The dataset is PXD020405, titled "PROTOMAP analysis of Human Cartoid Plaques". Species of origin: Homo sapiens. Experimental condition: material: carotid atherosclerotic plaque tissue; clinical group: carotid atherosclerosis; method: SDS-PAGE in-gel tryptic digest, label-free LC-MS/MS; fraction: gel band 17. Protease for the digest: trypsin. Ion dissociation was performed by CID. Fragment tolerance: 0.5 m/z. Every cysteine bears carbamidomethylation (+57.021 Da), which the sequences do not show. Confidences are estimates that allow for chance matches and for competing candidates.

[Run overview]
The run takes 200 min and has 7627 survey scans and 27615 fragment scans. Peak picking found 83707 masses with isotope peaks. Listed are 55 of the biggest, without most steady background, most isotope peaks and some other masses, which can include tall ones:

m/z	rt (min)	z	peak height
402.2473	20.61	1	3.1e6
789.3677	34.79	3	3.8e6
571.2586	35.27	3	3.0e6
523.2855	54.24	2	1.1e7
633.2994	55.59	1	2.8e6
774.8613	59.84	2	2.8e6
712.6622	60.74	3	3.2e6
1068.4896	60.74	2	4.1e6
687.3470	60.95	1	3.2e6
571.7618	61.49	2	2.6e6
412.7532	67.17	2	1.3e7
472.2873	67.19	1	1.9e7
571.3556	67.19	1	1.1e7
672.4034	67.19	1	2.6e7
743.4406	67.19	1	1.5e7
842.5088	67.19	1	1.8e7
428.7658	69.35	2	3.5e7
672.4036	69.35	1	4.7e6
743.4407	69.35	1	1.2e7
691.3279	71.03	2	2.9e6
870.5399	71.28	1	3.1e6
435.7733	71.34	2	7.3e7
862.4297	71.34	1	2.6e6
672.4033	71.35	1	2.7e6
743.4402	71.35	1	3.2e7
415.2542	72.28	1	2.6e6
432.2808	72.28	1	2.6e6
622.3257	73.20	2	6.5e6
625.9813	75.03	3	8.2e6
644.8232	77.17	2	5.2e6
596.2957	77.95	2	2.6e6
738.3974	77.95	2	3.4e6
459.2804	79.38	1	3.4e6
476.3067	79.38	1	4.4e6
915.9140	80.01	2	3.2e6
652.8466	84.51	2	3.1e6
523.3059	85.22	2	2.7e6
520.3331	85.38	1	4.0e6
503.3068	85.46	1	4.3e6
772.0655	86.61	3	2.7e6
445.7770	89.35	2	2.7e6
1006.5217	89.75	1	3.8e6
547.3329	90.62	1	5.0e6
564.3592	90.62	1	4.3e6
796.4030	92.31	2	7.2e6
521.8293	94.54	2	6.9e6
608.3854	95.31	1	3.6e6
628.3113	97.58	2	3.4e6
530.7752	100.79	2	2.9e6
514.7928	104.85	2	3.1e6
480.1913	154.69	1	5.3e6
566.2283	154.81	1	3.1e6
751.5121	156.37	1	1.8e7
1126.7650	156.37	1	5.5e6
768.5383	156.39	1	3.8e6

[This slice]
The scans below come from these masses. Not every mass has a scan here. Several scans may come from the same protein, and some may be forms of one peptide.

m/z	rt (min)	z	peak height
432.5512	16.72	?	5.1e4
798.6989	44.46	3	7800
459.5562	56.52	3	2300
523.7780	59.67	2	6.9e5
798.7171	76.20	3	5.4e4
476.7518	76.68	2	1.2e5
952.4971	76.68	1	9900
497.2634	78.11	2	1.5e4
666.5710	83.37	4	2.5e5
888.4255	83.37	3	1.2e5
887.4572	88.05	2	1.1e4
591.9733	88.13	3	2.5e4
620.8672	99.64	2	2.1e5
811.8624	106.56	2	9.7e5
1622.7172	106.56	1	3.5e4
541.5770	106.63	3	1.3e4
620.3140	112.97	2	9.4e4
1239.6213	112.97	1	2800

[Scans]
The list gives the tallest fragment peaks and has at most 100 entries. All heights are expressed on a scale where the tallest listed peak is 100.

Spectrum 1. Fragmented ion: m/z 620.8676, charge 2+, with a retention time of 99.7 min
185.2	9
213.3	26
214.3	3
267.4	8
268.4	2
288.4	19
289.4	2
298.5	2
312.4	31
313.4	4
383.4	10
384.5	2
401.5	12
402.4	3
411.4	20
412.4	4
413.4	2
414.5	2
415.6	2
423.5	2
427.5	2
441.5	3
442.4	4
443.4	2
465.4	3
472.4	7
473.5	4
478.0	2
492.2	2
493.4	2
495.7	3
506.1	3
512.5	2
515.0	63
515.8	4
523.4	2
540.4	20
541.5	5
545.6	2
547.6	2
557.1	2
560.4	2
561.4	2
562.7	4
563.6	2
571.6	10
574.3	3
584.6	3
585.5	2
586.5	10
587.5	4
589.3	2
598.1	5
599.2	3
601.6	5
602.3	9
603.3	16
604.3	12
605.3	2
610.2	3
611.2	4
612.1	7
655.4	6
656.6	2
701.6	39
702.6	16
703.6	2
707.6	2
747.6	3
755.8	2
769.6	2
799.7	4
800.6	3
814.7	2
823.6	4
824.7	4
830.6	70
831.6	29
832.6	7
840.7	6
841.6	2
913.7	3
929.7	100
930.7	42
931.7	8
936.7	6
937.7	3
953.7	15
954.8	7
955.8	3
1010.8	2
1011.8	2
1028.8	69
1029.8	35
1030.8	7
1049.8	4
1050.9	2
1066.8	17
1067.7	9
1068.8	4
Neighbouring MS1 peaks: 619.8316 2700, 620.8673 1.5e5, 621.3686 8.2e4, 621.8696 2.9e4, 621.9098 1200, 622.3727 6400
Peak identities: 288.4 -> y2+, 701.6 -> y5+, 913.7 -> y7+, 441.5 -> b4+, 540.4 -> b5+, 953.7 -> b8+, 1066.8 -> b9+, 936.7 -> b8-NH3+, 1049.8 -> b9-NH3+, 541.5 -> b5+ isotope, 702.6 -> y5+ isotope, 937.7 -> b8-NH3+ isotope, 954.8 -> b8+ isotope, 1050.9 -> b9-NH3+ isotope
Leading candidate: RGNIVYIHIR, probability 80%; alternatively RGNIVYHIIR, probability 10%
Two adjacent residues could be the other way round.
From: SANT and BTB domain regulator of class switch recombination (SANBR, Q6NSI8), if the peptide is right

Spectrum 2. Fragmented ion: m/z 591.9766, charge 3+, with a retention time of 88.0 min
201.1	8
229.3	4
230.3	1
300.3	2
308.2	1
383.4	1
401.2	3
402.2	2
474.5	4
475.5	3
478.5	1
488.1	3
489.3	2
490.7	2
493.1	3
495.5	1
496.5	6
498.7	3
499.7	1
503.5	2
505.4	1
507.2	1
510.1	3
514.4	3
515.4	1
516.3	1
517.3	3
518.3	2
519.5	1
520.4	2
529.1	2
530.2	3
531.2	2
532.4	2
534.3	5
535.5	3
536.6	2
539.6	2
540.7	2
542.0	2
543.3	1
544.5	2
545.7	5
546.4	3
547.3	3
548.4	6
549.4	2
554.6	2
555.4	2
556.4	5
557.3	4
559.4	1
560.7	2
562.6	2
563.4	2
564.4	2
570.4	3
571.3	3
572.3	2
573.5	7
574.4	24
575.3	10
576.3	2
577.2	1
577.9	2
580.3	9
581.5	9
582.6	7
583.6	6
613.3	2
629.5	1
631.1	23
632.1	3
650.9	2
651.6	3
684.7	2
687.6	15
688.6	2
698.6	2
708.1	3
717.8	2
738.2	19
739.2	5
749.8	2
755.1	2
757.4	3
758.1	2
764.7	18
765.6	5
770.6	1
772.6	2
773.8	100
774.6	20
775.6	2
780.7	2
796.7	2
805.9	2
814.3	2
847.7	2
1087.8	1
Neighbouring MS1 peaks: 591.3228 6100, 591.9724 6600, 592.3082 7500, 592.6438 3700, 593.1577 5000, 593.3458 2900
Peak identities: 474.5 -> y4+, 631.1 -> y11++, 738.2 -> y13++, 773.8 -> y14++, 229.3 -> b2+, 401.2 -> b4+, 514.4 -> b5+, 496.5 -> b5-H2O+, 201.1 -> a2+ or b4++, 687.6 -> y6+ or y12++, 515.4 -> b5+ isotope
Leading candidate: DIATIVADKCVNPETK, probability 99%
From: Ribosome maturation protein SBDS (SBDS, Q9Y3A5)

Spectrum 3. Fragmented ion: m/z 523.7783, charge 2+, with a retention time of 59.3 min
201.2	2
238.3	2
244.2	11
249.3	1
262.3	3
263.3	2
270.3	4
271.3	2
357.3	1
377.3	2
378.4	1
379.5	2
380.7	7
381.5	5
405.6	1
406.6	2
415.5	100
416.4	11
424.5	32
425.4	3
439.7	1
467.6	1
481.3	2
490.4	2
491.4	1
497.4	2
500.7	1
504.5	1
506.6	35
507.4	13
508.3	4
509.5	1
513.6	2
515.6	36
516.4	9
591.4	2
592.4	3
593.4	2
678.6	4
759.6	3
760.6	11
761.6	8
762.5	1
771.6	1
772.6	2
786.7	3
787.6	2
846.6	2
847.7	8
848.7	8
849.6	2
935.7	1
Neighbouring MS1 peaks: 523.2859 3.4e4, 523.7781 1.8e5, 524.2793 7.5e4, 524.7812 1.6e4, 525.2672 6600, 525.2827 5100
Peak identities: 262.3 -> y2+, 415.5 -> b4+, 244.2 -> y2-H2O+, 416.4 -> b4+ isotope
Leading candidate: TALEEQLSR, probability 25%
From: Unconventional myosin-XVIIIa (MYO18A, Q92614), if the peptide is right

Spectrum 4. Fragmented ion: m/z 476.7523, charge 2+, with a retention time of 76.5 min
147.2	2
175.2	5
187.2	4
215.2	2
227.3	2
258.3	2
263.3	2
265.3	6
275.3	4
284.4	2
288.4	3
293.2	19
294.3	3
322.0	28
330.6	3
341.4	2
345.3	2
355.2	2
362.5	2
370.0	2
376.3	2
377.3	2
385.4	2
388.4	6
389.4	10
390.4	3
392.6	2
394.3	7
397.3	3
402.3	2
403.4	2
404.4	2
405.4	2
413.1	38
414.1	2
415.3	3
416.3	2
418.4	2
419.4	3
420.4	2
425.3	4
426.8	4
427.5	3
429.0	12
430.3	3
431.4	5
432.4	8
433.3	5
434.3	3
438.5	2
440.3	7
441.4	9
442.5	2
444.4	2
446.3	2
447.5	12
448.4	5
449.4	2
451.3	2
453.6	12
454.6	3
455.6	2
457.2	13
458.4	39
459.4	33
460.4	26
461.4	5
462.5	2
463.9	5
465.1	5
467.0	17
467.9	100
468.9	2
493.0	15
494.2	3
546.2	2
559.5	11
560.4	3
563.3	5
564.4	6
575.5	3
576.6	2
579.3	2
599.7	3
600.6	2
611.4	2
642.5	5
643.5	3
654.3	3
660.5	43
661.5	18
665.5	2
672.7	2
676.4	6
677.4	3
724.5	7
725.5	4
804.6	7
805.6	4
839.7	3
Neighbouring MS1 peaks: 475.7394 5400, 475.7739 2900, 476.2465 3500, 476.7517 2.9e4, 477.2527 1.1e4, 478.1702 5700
Peak identities: 275.3 -> y2+, 389.4 -> y3+, 460.4 -> y4+, 559.5 -> y5+, 394.3 -> b3+, 564.4 -> b5+, 258.3 -> y2-NH3+, 376.3 -> b3-H2O+, 467.9 -> prec-H2O++, 390.4 -> y3+ isotope, 461.4 -> y4+ isotope, 560.4 -> y5+ isotope
Leading candidate: M[Oxidation]VM[Oxidation]VANKK, probability 99%
From: Zinc finger CCCH domain-containing protein 14 (ZC3H14, Q6PJT7)

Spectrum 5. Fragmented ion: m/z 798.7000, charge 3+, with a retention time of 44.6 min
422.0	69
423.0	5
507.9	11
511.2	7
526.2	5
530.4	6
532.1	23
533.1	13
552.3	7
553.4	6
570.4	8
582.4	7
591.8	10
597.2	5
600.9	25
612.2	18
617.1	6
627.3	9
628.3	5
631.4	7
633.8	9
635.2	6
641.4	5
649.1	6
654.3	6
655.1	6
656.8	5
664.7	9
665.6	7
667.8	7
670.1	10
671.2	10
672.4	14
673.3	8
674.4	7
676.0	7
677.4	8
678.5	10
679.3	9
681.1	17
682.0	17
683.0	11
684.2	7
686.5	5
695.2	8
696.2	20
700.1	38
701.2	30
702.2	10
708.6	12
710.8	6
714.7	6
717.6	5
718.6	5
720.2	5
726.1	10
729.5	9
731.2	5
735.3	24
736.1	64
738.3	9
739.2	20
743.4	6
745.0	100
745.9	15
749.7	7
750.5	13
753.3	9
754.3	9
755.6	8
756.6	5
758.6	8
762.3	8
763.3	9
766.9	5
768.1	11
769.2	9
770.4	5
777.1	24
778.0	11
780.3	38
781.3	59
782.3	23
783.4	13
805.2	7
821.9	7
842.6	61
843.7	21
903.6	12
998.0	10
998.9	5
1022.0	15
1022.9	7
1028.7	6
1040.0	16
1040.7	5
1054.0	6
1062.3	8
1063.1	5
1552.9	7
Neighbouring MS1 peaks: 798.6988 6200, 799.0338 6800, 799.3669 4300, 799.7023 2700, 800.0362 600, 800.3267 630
Peak identities: no assignments
Leading candidate: no peptide assigned

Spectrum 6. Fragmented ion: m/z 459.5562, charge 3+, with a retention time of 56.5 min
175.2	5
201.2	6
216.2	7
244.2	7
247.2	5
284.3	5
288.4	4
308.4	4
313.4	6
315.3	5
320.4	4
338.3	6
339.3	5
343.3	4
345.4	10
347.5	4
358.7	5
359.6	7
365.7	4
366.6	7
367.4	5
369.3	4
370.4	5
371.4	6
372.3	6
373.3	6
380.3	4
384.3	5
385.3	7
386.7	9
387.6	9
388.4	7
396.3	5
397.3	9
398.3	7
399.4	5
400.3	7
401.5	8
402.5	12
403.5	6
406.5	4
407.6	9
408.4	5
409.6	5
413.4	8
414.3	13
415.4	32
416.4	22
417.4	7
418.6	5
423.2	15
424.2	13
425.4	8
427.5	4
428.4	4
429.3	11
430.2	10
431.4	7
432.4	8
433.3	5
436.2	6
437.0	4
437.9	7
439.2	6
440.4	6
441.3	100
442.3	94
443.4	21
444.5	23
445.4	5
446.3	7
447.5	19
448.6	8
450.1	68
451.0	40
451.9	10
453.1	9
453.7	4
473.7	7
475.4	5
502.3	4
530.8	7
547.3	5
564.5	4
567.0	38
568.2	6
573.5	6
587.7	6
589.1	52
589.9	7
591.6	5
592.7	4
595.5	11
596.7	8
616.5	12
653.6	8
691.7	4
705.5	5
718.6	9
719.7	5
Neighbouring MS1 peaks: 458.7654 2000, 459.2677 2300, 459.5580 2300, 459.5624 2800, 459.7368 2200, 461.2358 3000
Peak identities: 175.2 -> y1+, 718.6 -> y7+, 567.0 -> y11++, 719.7 -> y7+ isotope
Leading candidate: QDASEKDGGTRGR, probability 95%
From: Isoform 3 of Bromodomain-containing protein 8 (BRD8, Q9H0E9-3) (or a close relative)

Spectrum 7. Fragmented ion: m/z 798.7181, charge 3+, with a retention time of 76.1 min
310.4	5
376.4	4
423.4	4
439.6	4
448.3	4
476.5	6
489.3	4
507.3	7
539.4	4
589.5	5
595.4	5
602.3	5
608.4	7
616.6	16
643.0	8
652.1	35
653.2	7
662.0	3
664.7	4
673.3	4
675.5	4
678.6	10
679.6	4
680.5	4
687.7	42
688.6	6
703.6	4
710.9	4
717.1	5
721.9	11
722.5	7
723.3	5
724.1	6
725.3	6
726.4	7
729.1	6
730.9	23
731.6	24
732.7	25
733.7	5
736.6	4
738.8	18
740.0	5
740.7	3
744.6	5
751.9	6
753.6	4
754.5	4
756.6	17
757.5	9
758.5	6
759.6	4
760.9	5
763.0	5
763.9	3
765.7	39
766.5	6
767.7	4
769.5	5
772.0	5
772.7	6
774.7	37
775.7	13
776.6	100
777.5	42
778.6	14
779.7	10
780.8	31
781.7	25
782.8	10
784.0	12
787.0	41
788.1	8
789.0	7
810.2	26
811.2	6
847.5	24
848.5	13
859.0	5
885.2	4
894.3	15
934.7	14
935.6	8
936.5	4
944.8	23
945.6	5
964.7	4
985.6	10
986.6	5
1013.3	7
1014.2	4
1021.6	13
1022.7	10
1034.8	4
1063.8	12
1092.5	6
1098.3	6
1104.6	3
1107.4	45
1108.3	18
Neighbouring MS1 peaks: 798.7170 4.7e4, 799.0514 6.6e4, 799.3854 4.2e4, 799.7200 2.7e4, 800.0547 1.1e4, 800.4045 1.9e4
Peak identities: 507.3 -> y4+, 608.4 -> y5+, 776.6 -> y7+, 847.5 -> y8+, 934.7 -> y9+, 1021.6 -> y10+, 964.7 -> b9+, 616.6 -> b12++, 652.1 -> b13++, 687.7 -> b14++, 730.9 -> b15++, 774.7 -> b16++, 810.2 -> b17++, 894.3 -> b19++, 944.8 -> b20++, 1063.8 -> b22++, 1107.4 -> b23++, 738.8 -> b23+++, 643.0 -> b13-H2O++, 678.6 -> b14-H2O++, 765.7 -> b16-H2O++, 777.5 -> y7+ isotope, 848.5 -> y8+ isotope, 935.6 -> y9+ isotope, 1022.7 -> y10+ isotope
Leading candidate: SRPQASSYSPAVAASSAPATHTSY, probability 99%
From: Isoform 2 of LIM domain-binding protein 3 (LDB3, O75112-2)

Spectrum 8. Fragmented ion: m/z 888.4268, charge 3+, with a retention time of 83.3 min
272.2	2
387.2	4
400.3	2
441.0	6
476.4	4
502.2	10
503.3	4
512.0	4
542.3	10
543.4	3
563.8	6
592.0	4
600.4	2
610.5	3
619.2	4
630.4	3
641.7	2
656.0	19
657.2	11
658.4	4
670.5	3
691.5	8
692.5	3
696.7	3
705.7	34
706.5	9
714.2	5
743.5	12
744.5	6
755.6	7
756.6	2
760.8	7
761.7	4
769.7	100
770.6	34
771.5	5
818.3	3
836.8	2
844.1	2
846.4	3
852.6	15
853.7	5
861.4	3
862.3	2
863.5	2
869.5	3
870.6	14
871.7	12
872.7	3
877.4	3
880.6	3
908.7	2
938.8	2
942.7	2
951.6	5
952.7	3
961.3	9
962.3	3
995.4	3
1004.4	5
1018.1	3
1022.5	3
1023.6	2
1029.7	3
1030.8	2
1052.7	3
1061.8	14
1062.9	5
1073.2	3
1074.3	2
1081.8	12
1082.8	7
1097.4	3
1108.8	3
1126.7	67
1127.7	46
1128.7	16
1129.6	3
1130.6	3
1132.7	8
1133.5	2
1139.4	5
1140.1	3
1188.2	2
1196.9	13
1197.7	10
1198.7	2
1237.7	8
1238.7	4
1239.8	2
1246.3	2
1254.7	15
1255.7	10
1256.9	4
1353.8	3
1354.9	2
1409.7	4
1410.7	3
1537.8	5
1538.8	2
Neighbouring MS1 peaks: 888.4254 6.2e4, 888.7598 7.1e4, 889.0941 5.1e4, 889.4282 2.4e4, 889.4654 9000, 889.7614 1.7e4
Peak identities: 400.3 -> y3+, 542.3 -> y5+, 942.7 -> y9+, 1029.7 -> y10+, 1126.7 -> y11+, 1254.7 -> y12+, 1353.8 -> y13+, 961.3 -> y18++, 1081.8 -> y21++, 387.2 -> b3+, 502.2 -> b4+, 630.4 -> b6+, 743.5 -> b7+, 880.6 -> b8+, 951.6 -> b9+, 1022.5 -> b10+, 656.0 -> b12++, 1409.7 -> b13+, 705.7 -> b13++, 1537.8 -> b14+, 769.7 -> b14++, 861.4 -> b16++, 1061.8 -> b20++, 1132.7 -> b22++, 852.6 -> b16-H2O++ or a8+, 1196.9 -> y23++ or b23++, 503.3 -> b4+ isotope, 543.4 -> y5+ isotope, 744.5 -> b7+ isotope, 952.7 -> b9+ isotope, 1023.6 -> b10+ isotope, 1030.8 -> y10+ isotope, 1127.7 -> y11+ isotope, 1255.7 -> y12+ isotope, 1354.9 -> y13+ isotope, 1410.7 -> b13+ isotope, 1538.8 -> b14+ isotope
Leading candidate: RDDDGALHAACQVQPSATLDAAQPR, probability 99%
From: Extracellular superoxide dismutase [Cu-Zn] (SOD3, P08294)

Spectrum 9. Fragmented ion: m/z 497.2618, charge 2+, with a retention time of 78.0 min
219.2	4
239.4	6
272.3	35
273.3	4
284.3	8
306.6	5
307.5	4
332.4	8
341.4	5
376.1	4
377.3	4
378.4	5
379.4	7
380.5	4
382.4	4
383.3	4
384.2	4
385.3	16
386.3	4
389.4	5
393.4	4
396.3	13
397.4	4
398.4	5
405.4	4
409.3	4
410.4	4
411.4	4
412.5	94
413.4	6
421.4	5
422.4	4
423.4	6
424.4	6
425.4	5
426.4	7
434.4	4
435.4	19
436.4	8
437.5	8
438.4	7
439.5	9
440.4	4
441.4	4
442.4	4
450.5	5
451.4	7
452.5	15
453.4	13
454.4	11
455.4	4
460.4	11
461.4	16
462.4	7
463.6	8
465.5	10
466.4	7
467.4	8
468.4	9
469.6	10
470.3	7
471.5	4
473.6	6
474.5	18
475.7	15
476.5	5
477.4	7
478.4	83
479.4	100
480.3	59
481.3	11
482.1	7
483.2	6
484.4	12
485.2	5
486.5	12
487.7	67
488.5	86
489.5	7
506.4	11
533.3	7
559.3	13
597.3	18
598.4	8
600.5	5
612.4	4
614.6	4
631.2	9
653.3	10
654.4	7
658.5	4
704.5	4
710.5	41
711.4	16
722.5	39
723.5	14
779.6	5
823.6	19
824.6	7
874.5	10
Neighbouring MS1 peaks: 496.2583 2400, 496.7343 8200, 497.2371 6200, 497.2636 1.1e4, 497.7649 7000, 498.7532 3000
Peak identities: 272.3 -> y2+, 435.4 -> y3+, 506.4 -> y4+, 653.3 -> y5+, 710.5 -> y6+, 823.6 -> y7+, 412.5 -> y7++, 284.3 -> b3+, 341.4 -> b4+, 559.3 -> b6+, 722.5 -> b7+, 470.3 -> b5-H2O+, 704.5 -> b7-H2O+, 711.4 -> y6+ isotope, 723.5 -> b7+ isotope, 824.6 -> y7+ isotope
Leading candidate: GILGM[Oxidation]AYPR, probability 99%
From: Cathepsin D (CTSD, P07339)

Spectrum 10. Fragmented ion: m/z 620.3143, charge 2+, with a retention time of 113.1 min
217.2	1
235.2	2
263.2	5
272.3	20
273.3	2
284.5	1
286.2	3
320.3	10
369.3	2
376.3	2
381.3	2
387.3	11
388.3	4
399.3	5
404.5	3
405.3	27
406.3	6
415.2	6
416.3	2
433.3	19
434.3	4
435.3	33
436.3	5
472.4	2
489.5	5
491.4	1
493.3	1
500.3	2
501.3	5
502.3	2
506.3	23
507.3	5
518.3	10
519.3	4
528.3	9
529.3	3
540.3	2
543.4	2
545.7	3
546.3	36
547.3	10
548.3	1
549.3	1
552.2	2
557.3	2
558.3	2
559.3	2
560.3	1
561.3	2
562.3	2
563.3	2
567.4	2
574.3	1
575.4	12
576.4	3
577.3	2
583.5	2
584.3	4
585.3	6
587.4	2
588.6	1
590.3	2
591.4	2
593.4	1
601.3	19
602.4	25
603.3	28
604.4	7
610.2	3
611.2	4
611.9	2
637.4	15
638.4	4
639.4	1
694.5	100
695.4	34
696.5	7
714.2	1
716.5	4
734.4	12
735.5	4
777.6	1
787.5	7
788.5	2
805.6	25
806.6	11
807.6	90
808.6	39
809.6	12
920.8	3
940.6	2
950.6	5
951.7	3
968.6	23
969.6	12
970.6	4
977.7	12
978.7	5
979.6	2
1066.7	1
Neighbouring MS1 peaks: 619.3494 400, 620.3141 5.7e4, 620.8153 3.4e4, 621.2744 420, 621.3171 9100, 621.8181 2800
Against scan 9, the neutral mass is about 246.11 Da heavier. The peaks in common include that scan's y2+, y3+ and y4+. Moved by the same mass: that scan's b6+ to 805.6 (b8+ here), b7+ to 968.6 (b9+ here).
Peak identities: 272.3 -> y2+, 435.3 -> y3+, 506.3 -> y4+, 637.4 -> y5+, 694.5 -> y6+, 807.6 -> y7+, 404.5 -> y7++, 920.8 -> y8+, 977.7 -> y9+, 263.2 -> b2+, 320.3 -> b3+, 433.3 -> b4+, 546.3 -> b5+, 603.3 -> b6+, 734.4 -> b7+, 805.6 -> b8+, 968.6 -> b9+, 528.3 -> b5-H2O+, 585.3 -> b6-H2O+, 716.5 -> b7-H2O+, 787.5 -> b8-H2O+, 950.6 -> b9-H2O+, 405.3 -> a4+, 575.4 -> a6+, 434.3 -> b4+ isotope, 436.3 -> y3+ isotope, 507.3 -> y4+ isotope, 529.3 -> b5-H2O+ isotope, 547.3 -> b5+ isotope, 604.4 -> b6+ isotope, 638.4 -> y5+ isotope, 695.4 -> y6+ isotope, 735.5 -> b7+ isotope, 788.5 -> b8-H2O+ isotope, 806.6 -> b8+ isotope, 808.6 -> y7+ isotope, 951.7 -> b9-H2O+ isotope, 969.6 -> b9+ isotope, 978.7 -> y9+ isotope
Leading candidate: FDGILGMAYPR, probability 99%
From: Cathepsin D (CTSD, P07339)

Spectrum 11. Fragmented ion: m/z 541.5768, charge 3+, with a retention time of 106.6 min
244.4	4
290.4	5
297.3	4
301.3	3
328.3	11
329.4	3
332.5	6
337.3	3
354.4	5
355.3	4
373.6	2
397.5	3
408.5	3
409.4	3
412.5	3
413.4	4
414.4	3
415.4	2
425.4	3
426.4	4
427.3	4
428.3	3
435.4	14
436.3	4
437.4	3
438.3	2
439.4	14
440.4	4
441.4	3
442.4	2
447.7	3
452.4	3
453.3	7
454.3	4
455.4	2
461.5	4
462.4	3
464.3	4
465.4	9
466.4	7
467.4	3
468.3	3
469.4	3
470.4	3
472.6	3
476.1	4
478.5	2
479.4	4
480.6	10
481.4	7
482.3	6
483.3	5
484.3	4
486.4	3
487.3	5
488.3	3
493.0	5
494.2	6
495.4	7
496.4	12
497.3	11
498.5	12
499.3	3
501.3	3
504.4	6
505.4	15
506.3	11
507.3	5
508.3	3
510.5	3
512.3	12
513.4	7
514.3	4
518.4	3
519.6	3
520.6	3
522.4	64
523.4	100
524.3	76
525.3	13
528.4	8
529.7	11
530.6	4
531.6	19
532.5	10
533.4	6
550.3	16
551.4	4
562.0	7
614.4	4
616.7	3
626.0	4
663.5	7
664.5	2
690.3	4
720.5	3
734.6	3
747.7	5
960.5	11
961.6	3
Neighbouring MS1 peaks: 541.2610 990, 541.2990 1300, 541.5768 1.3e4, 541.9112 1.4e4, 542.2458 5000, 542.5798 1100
Peak identities: 435.4 -> y3+, 550.3 -> y4+, 663.5 -> y5+, 505.4 -> y8++, 501.3 -> b4+, 614.4 -> b5+, 960.5 -> b8+, 496.4 -> y8-H2O++, 436.3 -> y3+ isotope, 551.4 -> y4+ isotope, 664.5 -> y5+ isotope, 961.6 -> b8+ isotope
Leading candidate: [Acetyl]-SDQQLDCALDLM[Oxidation]R, probability 99%
From: F-actin-capping protein subunit beta (CAPZB, P47756)

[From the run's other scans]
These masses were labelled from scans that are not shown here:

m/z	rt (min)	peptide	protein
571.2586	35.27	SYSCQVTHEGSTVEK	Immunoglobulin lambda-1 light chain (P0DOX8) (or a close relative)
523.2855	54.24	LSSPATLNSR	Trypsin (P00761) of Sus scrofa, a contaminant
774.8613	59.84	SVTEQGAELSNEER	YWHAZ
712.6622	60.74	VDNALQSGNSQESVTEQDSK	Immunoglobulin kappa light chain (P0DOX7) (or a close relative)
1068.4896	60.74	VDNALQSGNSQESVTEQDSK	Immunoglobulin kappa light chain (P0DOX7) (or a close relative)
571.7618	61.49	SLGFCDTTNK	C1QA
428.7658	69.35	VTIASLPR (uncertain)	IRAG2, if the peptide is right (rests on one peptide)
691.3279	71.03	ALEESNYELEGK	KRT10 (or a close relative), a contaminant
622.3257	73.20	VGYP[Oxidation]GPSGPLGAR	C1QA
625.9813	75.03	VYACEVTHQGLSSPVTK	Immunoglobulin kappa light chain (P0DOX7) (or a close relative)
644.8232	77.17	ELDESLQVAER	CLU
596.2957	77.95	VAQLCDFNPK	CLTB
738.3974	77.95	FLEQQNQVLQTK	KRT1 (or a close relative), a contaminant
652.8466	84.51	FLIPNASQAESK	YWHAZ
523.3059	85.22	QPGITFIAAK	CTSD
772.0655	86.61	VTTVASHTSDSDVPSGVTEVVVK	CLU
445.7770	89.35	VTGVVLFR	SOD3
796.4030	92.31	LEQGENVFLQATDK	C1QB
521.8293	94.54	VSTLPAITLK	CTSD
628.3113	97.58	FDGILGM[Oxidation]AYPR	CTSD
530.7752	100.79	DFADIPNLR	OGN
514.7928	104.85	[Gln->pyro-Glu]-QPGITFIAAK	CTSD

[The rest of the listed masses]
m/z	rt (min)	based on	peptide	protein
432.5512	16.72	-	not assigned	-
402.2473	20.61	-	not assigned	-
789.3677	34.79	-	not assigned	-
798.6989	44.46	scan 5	not assigned	-
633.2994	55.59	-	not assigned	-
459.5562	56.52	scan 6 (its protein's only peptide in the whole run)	QDASEKDGGTRGR	BRD8 (or a close relative) (rests on one peptide)
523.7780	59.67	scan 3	TALEEQLSR (only a guess)	MYO18A, if the peptide is right
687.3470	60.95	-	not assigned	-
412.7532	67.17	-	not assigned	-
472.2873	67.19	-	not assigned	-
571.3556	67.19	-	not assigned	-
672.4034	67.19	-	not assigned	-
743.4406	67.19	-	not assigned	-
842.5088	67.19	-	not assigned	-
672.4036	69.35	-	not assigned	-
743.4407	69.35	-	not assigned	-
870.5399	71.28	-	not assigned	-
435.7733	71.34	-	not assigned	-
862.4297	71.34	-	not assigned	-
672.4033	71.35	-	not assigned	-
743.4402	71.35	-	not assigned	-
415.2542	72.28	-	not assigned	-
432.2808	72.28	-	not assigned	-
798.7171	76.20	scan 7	SRPQASSYSPAVAASSAPATHTSY	LDB3
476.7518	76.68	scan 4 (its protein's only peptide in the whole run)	M[Oxidation]VM[Oxidation]VANKK	ZC3H14 (rests on one peptide)
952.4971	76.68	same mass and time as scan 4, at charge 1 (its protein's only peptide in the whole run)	M[Oxidation]VM[Oxidation]VANKK	ZC3H14 (rests on one peptide)
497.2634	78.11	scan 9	GILGM[Oxidation]AYPR	CTSD
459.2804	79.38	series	likely a PEG-type polymer or detergent, in a series with steps of C2H4O	-
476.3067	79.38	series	likely a PEG-type polymer or detergent, in a series with steps of C2H4O	-
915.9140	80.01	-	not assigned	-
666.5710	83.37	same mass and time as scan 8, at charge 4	RDDDGALHAACQVQPSATLDAAQPR	SOD3
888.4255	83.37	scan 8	RDDDGALHAACQVQPSATLDAAQPR	SOD3
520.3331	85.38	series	likely a PEG-type polymer or detergent, in a series with steps of C2H4O	-
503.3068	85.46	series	likely a PEG-type polymer or detergent, in a series with steps of C2H4O	-
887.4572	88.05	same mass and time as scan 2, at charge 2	DIATIVADKCVNPETK	SBDS
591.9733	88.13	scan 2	DIATIVADKCVNPETK	SBDS
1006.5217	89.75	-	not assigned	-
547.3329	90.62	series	likely a PEG-type polymer or detergent, in a series with steps of C2H4O	-
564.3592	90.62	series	likely a PEG-type polymer or detergent, in a series with steps of C2H4O	-
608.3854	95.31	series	likely a PEG-type polymer or detergent, in a series with steps of C2H4O	-
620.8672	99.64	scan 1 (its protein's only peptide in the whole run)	RGNIVYIHIR (uncertain)	SANBR, if the peptide is right (rests on one peptide)
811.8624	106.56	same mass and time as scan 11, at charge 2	[Acetyl]-SDQQLDCALDLM[Oxidation]R	CAPZB
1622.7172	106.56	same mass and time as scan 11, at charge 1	[Acetyl]-SDQQLDCALDLM[Oxidation]R	CAPZB
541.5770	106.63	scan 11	[Acetyl]-SDQQLDCALDLM[Oxidation]R	CAPZB
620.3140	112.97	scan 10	FDGILGMAYPR	CTSD
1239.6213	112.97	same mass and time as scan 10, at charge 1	FDGILGMAYPR	CTSD
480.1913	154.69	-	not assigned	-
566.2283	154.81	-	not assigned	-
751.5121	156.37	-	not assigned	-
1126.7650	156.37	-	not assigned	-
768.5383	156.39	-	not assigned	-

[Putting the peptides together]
- Scans 9 and 10: 2 peptides of Cathepsin D (CTSD, P07339). These scans cover residues 195-205 of its 412 residues.